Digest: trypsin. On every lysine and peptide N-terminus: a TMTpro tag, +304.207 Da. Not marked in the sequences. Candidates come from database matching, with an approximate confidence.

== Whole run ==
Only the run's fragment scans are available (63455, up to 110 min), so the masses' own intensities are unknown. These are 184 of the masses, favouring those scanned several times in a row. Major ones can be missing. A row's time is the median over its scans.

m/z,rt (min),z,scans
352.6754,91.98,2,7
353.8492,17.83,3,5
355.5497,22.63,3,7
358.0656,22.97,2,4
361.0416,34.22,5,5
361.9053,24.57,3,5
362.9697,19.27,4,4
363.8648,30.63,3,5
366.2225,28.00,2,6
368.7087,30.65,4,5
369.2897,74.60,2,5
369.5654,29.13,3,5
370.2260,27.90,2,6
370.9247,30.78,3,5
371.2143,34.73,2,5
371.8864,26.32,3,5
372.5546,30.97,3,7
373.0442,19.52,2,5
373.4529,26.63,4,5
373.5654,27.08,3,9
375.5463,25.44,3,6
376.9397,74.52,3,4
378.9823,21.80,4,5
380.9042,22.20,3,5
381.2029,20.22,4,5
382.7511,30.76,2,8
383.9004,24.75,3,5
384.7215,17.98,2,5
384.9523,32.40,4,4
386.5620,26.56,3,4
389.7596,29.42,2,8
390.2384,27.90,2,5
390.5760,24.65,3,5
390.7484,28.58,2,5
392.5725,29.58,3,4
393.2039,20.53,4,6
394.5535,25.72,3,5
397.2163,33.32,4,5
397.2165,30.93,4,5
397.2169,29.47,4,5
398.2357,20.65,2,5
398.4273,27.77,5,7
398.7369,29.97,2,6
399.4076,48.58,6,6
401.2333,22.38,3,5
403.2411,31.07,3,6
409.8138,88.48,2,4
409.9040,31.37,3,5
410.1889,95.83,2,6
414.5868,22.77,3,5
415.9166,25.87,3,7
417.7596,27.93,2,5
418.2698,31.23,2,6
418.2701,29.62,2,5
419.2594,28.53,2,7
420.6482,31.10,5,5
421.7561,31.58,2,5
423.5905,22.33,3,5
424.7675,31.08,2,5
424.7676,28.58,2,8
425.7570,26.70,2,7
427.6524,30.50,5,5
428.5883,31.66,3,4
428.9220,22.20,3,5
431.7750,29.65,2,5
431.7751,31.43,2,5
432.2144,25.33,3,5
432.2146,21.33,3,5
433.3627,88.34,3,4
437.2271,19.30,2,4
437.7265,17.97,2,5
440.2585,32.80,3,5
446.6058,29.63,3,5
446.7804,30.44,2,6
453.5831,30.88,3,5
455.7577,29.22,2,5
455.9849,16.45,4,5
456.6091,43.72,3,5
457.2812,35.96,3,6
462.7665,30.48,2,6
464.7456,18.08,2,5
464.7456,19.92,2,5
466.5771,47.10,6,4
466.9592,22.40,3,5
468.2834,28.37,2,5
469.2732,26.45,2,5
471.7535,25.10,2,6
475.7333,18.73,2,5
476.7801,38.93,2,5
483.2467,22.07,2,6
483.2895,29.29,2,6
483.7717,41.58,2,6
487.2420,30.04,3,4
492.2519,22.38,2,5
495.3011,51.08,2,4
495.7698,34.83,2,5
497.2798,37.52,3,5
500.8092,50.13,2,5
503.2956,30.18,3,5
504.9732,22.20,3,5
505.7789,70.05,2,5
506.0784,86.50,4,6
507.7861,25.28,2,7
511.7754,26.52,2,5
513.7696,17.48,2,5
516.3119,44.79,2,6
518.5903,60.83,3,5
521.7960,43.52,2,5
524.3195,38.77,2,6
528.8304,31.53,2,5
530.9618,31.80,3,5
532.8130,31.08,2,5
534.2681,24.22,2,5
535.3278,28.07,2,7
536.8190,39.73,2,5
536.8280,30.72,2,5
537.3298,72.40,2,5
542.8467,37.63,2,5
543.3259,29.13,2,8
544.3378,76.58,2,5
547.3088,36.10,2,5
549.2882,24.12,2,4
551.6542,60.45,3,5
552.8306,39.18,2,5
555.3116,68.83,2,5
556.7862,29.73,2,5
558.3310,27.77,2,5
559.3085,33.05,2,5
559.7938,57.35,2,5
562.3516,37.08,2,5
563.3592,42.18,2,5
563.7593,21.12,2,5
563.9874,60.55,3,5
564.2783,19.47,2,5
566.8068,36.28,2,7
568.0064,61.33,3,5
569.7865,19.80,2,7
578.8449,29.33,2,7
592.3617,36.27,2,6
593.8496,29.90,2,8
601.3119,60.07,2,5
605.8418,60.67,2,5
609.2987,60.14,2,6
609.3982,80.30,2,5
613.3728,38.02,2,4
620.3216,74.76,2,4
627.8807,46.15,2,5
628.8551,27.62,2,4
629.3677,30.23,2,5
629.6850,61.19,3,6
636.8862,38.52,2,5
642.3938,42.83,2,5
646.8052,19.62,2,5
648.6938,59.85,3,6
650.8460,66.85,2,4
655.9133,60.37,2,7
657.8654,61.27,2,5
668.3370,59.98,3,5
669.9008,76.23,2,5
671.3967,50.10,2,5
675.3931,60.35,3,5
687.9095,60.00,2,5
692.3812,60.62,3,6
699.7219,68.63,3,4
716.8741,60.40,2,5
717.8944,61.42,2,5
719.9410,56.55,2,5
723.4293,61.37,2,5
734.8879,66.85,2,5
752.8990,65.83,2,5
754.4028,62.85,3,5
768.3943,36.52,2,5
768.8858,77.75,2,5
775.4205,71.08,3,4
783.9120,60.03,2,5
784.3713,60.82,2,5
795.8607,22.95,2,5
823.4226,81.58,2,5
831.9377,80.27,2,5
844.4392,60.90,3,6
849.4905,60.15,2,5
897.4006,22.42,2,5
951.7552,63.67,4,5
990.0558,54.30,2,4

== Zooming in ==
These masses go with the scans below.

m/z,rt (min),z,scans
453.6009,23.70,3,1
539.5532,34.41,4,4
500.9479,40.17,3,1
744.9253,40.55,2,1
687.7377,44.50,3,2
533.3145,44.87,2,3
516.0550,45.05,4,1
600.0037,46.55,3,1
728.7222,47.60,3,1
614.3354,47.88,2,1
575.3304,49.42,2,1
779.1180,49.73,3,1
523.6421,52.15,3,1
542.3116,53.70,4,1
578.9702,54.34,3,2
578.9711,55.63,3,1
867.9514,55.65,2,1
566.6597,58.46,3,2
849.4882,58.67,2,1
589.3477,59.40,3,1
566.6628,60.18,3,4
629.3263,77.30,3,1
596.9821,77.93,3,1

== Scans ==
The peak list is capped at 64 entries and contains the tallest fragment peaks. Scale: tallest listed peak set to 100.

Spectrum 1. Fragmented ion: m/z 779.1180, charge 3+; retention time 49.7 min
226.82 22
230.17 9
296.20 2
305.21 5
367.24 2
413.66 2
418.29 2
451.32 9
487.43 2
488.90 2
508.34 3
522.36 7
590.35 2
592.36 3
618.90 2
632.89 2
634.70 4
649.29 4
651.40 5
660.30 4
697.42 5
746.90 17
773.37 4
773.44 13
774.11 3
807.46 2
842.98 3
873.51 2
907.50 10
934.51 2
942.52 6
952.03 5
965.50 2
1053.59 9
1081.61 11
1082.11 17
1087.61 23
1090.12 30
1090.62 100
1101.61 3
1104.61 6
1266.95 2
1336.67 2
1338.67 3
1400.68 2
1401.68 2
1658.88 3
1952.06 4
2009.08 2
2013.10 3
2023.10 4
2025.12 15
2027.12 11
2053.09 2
Leading candidate: EREKLEGYAEAK [0.99]
Fragment annotation:
intact tag 305.21
y1 451.32
y2 522.36
b2 590.35
b5++ 632.89
y11+++ 634.70
y3 651.40
b6++ 697.42
precursor-NH3+++ 773.44
b8++ 807.46
b9++ 842.98
y10++ 873.51
b10++ 907.50
b11-NH3++ 934.51
y6 942.52

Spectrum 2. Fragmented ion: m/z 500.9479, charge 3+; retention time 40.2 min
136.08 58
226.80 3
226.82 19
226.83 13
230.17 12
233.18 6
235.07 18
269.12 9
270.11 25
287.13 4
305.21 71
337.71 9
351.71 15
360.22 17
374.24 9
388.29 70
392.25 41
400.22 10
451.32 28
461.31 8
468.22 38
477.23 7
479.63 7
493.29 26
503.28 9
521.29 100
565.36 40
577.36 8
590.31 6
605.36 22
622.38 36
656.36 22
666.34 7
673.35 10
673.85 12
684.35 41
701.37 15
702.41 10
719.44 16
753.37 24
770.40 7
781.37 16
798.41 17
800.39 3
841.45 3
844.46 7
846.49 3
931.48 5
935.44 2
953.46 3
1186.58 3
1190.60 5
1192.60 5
Leading candidate: SEFNPGNK [0.95]
Fragment annotation:
int NPG 269.12
intact tag 305.21
y4-NH3++ 351.71
y4++ 360.22
b1 392.25
y1 451.32
a2 493.29
b2-H2O 503.28
b2 521.29
y2 565.36
y3-NH3 605.36
y3 622.38
y4-NH3 702.41
y4 719.44

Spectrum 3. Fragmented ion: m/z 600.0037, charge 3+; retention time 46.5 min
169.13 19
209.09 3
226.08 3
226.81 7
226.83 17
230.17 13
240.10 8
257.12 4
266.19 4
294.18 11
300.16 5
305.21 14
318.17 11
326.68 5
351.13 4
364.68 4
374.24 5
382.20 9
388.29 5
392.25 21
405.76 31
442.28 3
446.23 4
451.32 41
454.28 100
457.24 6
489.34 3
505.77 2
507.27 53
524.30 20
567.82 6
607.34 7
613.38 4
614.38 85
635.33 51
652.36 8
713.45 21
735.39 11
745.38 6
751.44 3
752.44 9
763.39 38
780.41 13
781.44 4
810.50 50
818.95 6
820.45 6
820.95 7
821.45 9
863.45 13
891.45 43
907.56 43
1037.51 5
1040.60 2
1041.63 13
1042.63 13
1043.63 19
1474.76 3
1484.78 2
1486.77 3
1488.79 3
Leading candidate: SDQQQPPVYK [0.99]
Fragment annotation:
int QQ 257.12
int PPV 294.18
intact tag 305.21
b1 392.25
y4++ 405.76
y1 451.32
y5++ 454.28
int PPVY 457.24
b2 507.27
a3 607.34
y2 614.38
b3 635.33
y3 713.45
a4 735.39
b4-H2O 745.38
b4 763.39
y4 810.50
a5 863.45
b5 891.45
y5 907.56

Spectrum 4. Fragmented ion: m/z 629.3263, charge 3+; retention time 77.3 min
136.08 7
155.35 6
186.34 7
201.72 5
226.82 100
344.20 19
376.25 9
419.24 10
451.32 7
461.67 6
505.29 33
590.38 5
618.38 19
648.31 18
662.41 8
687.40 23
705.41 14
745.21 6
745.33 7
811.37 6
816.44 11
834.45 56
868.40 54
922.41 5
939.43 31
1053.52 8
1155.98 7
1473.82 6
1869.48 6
Leading candidate: AELSELAGYNDMIR [0.99]
Fragment annotation:
imm. Y 136.08
b1 376.25
y3 419.24
b2 505.29
a3 590.38
b3 618.38
y5 648.31
b4-H2O 687.40
b4 705.41
y6 811.37
b5-H2O 816.44
b5 834.45
y7 868.40
y8-NH3 922.41
y8 939.43

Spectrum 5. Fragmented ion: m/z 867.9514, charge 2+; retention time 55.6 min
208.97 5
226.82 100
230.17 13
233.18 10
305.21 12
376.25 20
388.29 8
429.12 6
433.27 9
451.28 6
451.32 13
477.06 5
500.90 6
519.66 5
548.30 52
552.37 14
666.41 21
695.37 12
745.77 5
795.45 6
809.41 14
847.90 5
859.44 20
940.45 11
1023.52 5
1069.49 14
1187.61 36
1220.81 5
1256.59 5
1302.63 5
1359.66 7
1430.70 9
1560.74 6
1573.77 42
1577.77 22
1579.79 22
Leading candidate: AGN(+0.98)FNMENTK [0.99]
Fragment annotation:
intact tag 305.21
b1 376.25
b2 433.27
y1 451.32
b3 548.30
y2 552.37
y3 666.41
b4 695.37
y4 795.45
b5 809.41
precursor-NH3++ 859.44
b6 940.45
y6-NH3 1023.52
b7 1069.49
y7 1187.61
y8 1302.63
y9 1359.66

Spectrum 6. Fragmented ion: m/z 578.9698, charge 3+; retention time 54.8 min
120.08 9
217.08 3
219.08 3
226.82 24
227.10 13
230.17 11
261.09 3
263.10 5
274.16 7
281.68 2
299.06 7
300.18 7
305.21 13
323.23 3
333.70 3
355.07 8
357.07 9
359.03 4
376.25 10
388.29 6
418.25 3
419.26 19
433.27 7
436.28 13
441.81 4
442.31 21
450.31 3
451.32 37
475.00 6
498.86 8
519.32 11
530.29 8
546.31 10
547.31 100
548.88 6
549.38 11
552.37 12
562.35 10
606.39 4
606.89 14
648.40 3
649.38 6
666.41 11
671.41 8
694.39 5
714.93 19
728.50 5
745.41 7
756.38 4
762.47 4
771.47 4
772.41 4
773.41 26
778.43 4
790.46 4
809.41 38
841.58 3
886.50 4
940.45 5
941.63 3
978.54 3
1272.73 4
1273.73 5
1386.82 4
Same neutral mass as scan 5, at another charge. A modification may sit on another residue here, which would move the fragments between the two sites. The peaks in common include scan 5's b1, b2, b5, b6, y1, y2 and y3.
Leading candidate: AGNFN(+0.98)MENTK [0.99]
Fragment annotation:
imm. F 120.08
int ME 261.09
int FN(+0.98) 263.10
intact tag 305.21
b1 376.25
b2 433.27
y1 451.32
a3 519.32
b3-NH3 530.29
b3 547.31
y2 552.37
y3-H2O 648.40
y3-NH3 649.38
y3 666.41
b4 694.39
y4-NH3 778.43
b5 809.41
b6 940.45

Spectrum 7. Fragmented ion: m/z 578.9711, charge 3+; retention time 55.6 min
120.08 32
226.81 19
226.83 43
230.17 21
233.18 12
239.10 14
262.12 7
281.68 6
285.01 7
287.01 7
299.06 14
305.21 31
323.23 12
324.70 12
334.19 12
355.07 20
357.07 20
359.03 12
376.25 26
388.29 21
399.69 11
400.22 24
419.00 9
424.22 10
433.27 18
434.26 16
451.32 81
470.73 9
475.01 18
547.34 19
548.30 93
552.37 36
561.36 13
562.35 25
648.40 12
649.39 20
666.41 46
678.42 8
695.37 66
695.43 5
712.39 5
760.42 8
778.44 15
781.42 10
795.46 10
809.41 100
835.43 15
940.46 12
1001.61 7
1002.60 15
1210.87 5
The same neutral mass as scan 5, at another charge and at about the same time. Shared peaks include scan 5's b3, b4, b5, b6, y1, y2, y3 and y4.
Leading candidate: AGN(+0.98)FNMENTK [0.95]
Fragment annotation:
imm. F 120.08
int FN 262.12
intact tag 305.21
y3-H2O++ 324.70
b1 376.25
b2 433.27
y1 451.32
b3 548.30
y2 552.37
y3-H2O 648.40
y3-NH3 649.39
y3 666.41
b4 695.37
a5 781.42
y4 795.46
b5 809.41
b6 940.46

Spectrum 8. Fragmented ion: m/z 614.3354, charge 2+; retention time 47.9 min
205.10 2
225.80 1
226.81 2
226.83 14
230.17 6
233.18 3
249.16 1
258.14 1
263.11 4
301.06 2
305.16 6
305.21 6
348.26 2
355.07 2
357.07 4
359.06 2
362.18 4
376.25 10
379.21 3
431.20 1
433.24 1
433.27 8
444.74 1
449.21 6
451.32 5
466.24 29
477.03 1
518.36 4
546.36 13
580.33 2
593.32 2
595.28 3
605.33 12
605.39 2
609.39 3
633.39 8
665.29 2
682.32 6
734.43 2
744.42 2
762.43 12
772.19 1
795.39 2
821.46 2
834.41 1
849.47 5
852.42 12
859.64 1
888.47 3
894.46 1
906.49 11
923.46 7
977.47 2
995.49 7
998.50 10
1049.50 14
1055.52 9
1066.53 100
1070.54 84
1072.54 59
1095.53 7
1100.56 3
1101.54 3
Leading candidate: AGISESGFR [0.99]
Fragment annotation:
int GIS 258.14
y2-NH3 305.16
intact tag 305.21
a1 348.26
y3-NH3 362.18
b1 376.25
y3 379.21
b2 433.27
y4-NH3 449.21
y4 466.24
a3 518.36
b3 546.36
y5 595.28
precursor-H2O++ 605.33
b4 633.39
y6-NH3 665.29
y6 682.32
a5 734.43
b5-H2O 744.42
b5 762.43
y7 795.39
y8-H2O 834.41
b6 849.47
y8 852.42
b7-H2O 888.47
b7 906.49

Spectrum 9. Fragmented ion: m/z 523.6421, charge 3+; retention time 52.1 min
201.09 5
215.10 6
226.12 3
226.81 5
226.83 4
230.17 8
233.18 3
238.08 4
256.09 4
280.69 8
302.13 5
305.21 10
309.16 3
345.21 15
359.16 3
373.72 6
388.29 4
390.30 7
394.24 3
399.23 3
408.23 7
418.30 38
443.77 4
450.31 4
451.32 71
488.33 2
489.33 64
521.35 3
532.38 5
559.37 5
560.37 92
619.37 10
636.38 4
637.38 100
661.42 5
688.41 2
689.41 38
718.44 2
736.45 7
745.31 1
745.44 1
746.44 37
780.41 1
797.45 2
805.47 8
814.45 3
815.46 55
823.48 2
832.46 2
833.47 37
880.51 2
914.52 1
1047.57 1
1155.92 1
Leading candidate: LAAEGSVDAK [0.99]
Fragment annotation:
int AE 201.09
int VD 215.10
int SVD 302.13
intact tag 305.21
int GSVD 359.16
a1 390.30
b1 418.30
y1 451.32
b2 489.33
a3 532.38
b3 560.37
y3-H2O 619.37
y3 637.38
a4 661.42
b4 689.41
y4-H2O 718.44
y4 736.45
b5 746.44
y5-H2O 805.47
b6-H2O 815.46
y5 823.48
b6 833.47
y6 880.51
b7-H2O 914.52
b8 1047.57

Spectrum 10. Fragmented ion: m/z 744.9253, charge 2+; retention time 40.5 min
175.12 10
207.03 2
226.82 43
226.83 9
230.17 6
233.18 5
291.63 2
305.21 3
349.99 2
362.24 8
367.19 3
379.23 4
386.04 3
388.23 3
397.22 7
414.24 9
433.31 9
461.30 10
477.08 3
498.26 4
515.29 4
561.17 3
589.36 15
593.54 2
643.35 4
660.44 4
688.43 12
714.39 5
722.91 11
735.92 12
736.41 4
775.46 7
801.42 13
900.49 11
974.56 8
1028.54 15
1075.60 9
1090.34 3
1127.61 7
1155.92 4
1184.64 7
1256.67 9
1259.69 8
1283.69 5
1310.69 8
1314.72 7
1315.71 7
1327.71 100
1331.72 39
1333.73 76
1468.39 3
Leading candidate: GVQVSAQTPAAR [0.99]
Fragment annotation:
y1 175.12
intact tag 305.21
b1 362.24
y4-NH3 397.22
y4 414.24
a2 433.31
b2 461.30
y5 515.29
b3 589.36
y6 643.35
a4 660.44
b4 688.43
y7 714.39
precursor-H2O++ 735.92
precursor-NH3++ 736.41
b5 775.46
y8 801.42
y9 900.49
b7 974.56
y10 1028.54
b8 1075.60
y11 1127.61
b11 1314.72
b11 M+1 1315.71

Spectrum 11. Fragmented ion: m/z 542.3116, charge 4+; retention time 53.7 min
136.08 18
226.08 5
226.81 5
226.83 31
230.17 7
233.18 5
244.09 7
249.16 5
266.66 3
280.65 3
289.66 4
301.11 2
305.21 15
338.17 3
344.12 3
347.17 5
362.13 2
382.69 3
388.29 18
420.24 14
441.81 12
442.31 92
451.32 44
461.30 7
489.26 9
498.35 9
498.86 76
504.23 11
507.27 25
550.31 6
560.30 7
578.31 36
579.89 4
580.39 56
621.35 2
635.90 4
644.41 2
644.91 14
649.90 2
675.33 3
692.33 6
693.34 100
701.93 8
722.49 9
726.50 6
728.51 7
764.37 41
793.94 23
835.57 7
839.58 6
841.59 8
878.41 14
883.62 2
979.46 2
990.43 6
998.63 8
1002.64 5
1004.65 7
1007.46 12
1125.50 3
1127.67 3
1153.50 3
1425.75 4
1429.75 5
Leading candidate: DSADANEYLKK [0.99]
Fragment annotation:
imm. Y 136.08
int NE-H2O 226.08
int NE 244.09
int DAN 301.11
intact tag 305.21
b1 420.24
y2++ 442.31
y1 451.32
b2-H2O 489.26
y3++ 498.86
b2 507.27
a3 550.31
b3-H2O 560.30
b3 578.31
y4++ 580.39
y5-H2O++ 635.90
y5++ 644.91
b4-H2O 675.33
b4 693.34
y6++ 701.93
b5 764.37
b6 878.41
y2 883.62
a7 979.46
b7-NH3 990.43
b7 1007.46
b8-NH3 1153.50

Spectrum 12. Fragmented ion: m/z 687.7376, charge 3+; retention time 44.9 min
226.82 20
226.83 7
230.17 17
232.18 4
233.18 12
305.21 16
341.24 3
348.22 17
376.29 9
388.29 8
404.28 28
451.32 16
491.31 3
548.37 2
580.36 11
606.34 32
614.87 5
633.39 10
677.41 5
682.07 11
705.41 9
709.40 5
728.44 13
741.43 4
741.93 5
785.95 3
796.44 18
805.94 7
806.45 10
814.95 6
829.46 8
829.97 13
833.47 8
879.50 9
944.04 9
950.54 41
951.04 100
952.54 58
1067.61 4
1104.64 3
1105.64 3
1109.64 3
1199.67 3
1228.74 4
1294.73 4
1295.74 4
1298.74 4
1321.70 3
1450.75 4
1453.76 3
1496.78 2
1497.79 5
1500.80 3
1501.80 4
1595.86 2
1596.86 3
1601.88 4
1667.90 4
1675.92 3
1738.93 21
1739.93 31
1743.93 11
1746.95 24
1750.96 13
Leading candidate: VSDVQKSEEK [0.99]
Fragment annotation:
intact tag 305.21
a1 376.29
b1 404.28
y1 451.32
b2 491.31
y2 580.36
b3 606.34
y5++ 614.87
b6++ 633.39
a4 677.41
precursor-NH3+++ 682.07
b4 705.41
y3 709.40
y7++ 728.44
b8++ 741.43
b8++ M+1 741.93
y8++ 785.95
y4 796.44
b9++ 805.94
b9++ M+1 806.45
y9++ 829.46
y9++ M+1 829.97
b5 833.47
y5 1228.74

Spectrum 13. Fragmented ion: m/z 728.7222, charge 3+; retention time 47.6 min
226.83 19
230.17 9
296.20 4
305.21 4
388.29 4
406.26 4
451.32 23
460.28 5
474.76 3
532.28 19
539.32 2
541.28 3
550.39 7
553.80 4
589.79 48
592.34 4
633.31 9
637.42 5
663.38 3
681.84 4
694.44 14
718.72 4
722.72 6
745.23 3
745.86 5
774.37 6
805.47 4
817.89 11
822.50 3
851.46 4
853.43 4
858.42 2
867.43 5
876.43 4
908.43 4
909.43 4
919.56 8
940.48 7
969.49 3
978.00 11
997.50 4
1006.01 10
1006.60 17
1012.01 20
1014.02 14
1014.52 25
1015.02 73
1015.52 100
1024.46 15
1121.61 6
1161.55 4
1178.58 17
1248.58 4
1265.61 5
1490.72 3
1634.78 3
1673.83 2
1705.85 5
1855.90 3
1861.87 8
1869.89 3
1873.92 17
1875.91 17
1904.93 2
Leading candidate: TWAREDDSPQGSVK [0.99]
Fragment annotation:
intact tag 305.21
b1 406.26
y1 451.32
y6++ 460.28
b5++ 474.76
b6++ 532.28
y2 550.39
b7++ 589.79
b2 592.34
b8++ 633.31
y3 637.42
b3 663.38
b9++ 681.84
y4 694.44
precursor-H2O+++ 722.72
b10++ 745.86
b11++ 774.37
y5-NH3 805.47
b12++ 817.89
y5 822.50
b13-H2O++ 858.42
b13++ 867.43
y6 919.56
y8 1121.61
b7-NH3 1161.55
b7 1178.58
b8-NH3 1248.58
b8 1265.61
b10 1490.72
b12 1634.78

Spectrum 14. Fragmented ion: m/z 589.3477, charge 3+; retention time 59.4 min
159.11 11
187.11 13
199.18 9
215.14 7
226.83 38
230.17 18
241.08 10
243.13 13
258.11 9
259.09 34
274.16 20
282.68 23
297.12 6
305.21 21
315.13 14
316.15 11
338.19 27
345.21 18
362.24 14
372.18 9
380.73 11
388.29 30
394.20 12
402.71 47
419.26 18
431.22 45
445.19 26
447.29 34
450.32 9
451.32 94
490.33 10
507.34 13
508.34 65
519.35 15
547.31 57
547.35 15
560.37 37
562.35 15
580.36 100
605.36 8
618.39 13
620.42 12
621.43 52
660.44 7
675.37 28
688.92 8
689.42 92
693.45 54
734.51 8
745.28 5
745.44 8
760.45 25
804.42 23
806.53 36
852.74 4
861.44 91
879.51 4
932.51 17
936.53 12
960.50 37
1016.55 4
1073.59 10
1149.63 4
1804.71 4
Leading candidate: GGQQEGVLLEK [0.99]
Fragment annotation:
int QEG-H2O 297.12
intact tag 305.21
int QEG 315.13
b1 362.24
b2 419.26
y1 451.32
b3 547.31
y2-H2O 562.35
y2 580.36
b4 675.37
y3 693.45
b5 804.42
y4 806.53
b6 861.44
a7 932.51
b7 960.50
b8 1073.59

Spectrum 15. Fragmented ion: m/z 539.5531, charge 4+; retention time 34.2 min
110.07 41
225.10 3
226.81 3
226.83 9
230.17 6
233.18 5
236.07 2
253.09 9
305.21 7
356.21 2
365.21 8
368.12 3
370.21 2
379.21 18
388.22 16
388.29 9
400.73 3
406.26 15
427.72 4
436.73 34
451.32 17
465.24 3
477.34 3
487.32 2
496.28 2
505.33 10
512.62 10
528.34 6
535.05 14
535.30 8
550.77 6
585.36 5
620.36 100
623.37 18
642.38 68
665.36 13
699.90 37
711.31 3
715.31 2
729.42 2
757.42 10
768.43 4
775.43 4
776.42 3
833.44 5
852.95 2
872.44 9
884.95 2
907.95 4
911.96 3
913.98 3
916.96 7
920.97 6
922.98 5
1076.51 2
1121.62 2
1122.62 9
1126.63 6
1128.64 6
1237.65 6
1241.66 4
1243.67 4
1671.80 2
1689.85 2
Leading candidate: TVDHN(+0.98)GGNKGDK [0.99]
Fragment annotation:
imm. H 110.07
int DH-CO 225.10
int DH 253.09
intact tag 305.21
int DHN(+0.98) 368.12
b4-H2O++ 370.21
b4++ 379.21
b1 406.26
b5-H2O++ 427.72
b5++ 436.73
y1 451.32
b6++ 465.24
a2 477.34
b2-H2O 487.32
b2 505.33
y9+++ 512.62
y4++ 528.34
precursor-H2O++++ 535.05
precursor-NH3++++ 535.30
b8++ 550.77
y5++ 585.36
b3 620.36
y3 623.37
y7++ 642.38
y8++ 699.90
a4 729.42
b4 757.42
y9++ 768.43
b11++ 852.95
b5 872.44

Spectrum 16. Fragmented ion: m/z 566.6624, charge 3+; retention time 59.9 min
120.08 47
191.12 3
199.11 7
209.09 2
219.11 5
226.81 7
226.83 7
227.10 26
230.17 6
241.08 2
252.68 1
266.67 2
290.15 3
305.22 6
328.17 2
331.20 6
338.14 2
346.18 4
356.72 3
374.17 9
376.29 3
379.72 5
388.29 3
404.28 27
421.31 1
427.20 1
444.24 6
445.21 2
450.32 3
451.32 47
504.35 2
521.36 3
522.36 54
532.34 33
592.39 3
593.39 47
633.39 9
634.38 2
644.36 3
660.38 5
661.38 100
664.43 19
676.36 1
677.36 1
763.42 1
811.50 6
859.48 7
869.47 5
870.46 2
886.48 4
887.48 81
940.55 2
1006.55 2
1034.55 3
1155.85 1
Leading candidate: VQQ(+0.98)PEFAAAK [0.99]
Fragment annotation:
imm. F 120.08
int FA-CO 191.12
int Q(+0.98)P-CO 199.11
int FA 219.11
int Q(+0.98)P 227.10
int FAA 290.15
intact tag 305.22
int PEF 374.17
a1 376.29
b1 404.28
int PEFA 445.21
y1 451.32
a2 504.35
y2 522.36
b2 532.34
y3 593.39
a3 633.39
b3-NH3 644.36
b3 661.38
y4 664.43
y5 811.50
a5 859.48
b5-H2O 869.47
b5-NH3 870.46
b5 887.48
y6 940.55
a6 1006.55
b6 1034.55

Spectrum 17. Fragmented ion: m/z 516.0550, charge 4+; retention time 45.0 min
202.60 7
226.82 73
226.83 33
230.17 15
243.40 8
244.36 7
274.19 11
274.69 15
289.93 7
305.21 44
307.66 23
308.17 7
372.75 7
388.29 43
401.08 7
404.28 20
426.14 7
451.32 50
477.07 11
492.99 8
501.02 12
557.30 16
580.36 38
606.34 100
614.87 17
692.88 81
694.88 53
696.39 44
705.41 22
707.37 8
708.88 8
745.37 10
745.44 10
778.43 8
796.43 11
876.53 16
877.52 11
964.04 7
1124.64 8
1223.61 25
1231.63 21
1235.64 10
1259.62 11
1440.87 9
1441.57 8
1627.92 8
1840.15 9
The same neutral mass as scan 12, at another charge and at about the same time. Recurring here: that scan's b1, b3, b4, y1, y2, y4 and y5++.
Leading candidate: VSDVQKSEEK [0.99]
Fragment annotation:
intact tag 305.21
b1 404.28
y1 451.32
y2 580.36
b3 606.34
y5++ 614.87
b4 705.41
y4-H2O 778.43
y4 796.43

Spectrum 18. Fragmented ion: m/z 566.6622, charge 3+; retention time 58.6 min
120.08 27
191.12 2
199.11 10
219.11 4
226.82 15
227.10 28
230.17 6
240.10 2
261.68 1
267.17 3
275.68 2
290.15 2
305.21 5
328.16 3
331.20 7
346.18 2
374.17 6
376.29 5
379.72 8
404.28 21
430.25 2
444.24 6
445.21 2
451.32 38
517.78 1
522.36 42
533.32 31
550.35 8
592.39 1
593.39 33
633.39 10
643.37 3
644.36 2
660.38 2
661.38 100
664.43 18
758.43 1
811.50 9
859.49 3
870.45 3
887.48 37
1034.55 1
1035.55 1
Same precursor as scan 16. A modification may sit on another residue here, which would move the fragments between the two sites. Shared peaks include that scan's b3, b5, b6, y1, y2, y3, y4 and y5.
Leading candidate: VQ(+0.98)QPEFAAAK [0.99]
Fragment annotation:
imm. F 120.08
int FA-CO 191.12
int PE-CO 199.11
int FA 219.11
int PE 227.10
y2++ 261.68
int FAA 290.15
intact tag 305.21
int PEF 374.17
a1 376.29
b1 404.28
int PEFA 445.21
y1 451.32
y2 522.36
b2 533.32
y3 593.39
a3 633.39
b3-H2O 643.37
b3 661.38
y4 664.43
b4 758.43
y5 811.50
a5 859.49
b5-NH3 870.45
b5 887.48
b6 1034.55
b6 M+1 1035.55

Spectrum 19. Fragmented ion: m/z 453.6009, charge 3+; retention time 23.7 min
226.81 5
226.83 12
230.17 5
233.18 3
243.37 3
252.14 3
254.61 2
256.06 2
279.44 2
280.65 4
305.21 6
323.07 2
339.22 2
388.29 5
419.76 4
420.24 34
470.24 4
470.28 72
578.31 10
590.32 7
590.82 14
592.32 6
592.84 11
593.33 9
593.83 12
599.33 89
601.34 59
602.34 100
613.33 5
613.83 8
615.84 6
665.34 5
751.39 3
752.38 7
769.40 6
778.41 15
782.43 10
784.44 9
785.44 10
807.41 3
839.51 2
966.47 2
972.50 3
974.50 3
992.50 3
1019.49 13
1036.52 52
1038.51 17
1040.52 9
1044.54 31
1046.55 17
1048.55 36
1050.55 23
Leading candidate: DTGSSKR [0.99]
Fragment annotation:
intact tag 305.21
y3-NH3++ 339.22
y5++ 419.76
b1 420.24
y6++ 470.28
b3 578.31
b4 665.34

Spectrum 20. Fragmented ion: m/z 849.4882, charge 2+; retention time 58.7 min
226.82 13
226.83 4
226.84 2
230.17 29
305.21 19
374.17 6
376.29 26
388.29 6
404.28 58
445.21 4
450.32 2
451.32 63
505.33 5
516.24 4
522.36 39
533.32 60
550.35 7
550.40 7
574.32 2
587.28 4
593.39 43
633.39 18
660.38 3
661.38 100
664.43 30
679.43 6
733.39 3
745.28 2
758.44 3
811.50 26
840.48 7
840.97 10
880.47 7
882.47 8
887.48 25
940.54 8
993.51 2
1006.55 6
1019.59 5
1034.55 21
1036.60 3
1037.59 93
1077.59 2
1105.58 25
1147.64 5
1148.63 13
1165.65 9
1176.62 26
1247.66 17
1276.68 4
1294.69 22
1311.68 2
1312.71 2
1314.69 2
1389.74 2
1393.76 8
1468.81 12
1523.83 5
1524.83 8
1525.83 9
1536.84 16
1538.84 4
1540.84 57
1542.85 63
Same neutral mass as scan 18, at another charge and at about the same time. Shared peaks include that scan's b4, b5, b6, y1, y2, y3, y4 and y5.
Leading candidate: VQ(+0.98)QPEFAAAK [0.99]
Fragment annotation:
intact tag 305.21
int PEF 374.17
a1 376.29
b1 404.28
int PEFA 445.21
y1 451.32
a2 505.33
int PEFAA 516.24
y2 522.36
b2 533.32
y8-H2O++ 574.32
int PEFAAA 587.28
y3 593.39
a3 633.39
b3 661.38
y4 664.43
b4 758.44
y5 811.50
precursor-H2O++ 840.48
precursor-NH3++ 840.97
b5 887.48
y6 940.54
a6 1006.55
y7-H2O 1019.59
b6 1034.55
y7 1037.59
a7 1077.59
b7 1105.58
y8-H2O 1147.64
y8-NH3 1148.63
y8 1165.65
b8 1176.62
b9 1247.66
y9-H2O 1276.68
y9 1294.69

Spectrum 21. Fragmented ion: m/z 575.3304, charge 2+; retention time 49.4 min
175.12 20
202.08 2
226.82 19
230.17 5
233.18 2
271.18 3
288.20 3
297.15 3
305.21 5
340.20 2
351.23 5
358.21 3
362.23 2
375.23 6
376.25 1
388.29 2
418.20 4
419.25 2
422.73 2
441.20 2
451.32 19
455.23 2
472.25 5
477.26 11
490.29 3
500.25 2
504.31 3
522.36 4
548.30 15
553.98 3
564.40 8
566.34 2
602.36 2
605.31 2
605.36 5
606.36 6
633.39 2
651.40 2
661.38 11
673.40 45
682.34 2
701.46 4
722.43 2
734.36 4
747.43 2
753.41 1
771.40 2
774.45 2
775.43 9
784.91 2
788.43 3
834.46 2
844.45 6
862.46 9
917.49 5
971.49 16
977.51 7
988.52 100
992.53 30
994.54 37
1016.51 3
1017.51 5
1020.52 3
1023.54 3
Leading candidate: GDALNSLR [0.99]
Fragment annotation:
y1 175.12
y2-NH3 271.18
y2 288.20
intact tag 305.21
y3-NH3 358.21
b1 362.23
y3 375.23
y4-NH3 472.25
b2 477.26
b3 548.30
y5 602.36
a4 633.39
b4 661.38
y6 673.40
a5 747.43
y7-NH3 771.40
b5 775.43
y7 788.43
a6 834.46
b6-H2O 844.45
b6 862.46
Probable second peptide in the scan: AGATPAQVAEAK [z=3] - y1 451.32, b3 504.31, y2 522.36, b4 605.36, y3 651.40, y4 722.43

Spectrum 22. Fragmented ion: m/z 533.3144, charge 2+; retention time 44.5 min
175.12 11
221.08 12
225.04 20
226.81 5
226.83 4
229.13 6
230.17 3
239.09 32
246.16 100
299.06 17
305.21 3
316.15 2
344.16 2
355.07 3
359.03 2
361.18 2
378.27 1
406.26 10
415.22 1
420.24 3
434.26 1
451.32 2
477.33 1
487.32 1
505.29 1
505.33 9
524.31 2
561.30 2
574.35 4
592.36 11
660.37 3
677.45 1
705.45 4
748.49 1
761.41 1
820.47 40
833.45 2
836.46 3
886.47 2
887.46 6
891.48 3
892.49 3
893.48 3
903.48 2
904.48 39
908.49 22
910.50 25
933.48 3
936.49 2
Leading candidate: TVSLDAR [0.99]
Fragment annotation:
y1 175.12
y2-NH3 229.13
y2 246.16
intact tag 305.21
int SLD 316.15
y3-NH3 344.16
y3 361.18
a1 378.27
b1 406.26
int VSLD 415.22
a2 477.33
b2-H2O 487.32
b2 505.33
precursor-H2O++ 524.31
y5 561.30
b3-H2O 574.35
b3 592.36
y6 660.37
a4 677.45
b4 705.45
b5 820.47

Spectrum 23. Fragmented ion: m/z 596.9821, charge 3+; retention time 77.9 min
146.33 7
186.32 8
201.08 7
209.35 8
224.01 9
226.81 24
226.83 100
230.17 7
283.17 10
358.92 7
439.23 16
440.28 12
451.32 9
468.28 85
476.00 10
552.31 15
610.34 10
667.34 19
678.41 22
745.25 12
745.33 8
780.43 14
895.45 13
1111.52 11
Leading candidate: YPITDDLDIYTR [0.99]
Fragment annotation:
y3 439.23
a1 440.28
b1 468.28
y4 552.31
y5 667.34
b3 678.41
y6 780.43
y7 895.45
y9 1111.52

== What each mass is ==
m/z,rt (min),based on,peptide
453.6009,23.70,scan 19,DTGSSKR
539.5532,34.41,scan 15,TVDHN(+0.98)GGNKGDK
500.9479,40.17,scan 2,SEFNPGNK
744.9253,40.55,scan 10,GVQVSAQTPAAR
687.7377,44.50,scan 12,VSDVQKSEEK
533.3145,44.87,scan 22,TVSLDAR
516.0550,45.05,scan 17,VSDVQKSEEK
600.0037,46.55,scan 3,SDQQQPPVYK
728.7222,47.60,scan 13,TWAREDDSPQGSVK
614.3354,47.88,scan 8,AGISESGFR
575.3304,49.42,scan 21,GDALNSLR
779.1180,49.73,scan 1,EREKLEGYAEAK
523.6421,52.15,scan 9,LAAEGSVDAK
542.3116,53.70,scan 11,DSADANEYLKK
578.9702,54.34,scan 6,AGNFN(+0.98)MENTK
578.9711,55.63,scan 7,AGN(+0.98)FNMENTK
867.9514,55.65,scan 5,AGN(+0.98)FNMENTK
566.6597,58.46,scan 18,VQ(+0.98)QPEFAAAK
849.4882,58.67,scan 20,VQ(+0.98)QPEFAAAK
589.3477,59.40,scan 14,GGQQEGVLLEK
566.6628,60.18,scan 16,VQQ(+0.98)PEFAAAK
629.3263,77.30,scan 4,AELSELAGYNDMIR
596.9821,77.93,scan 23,YPITDDLDIYTR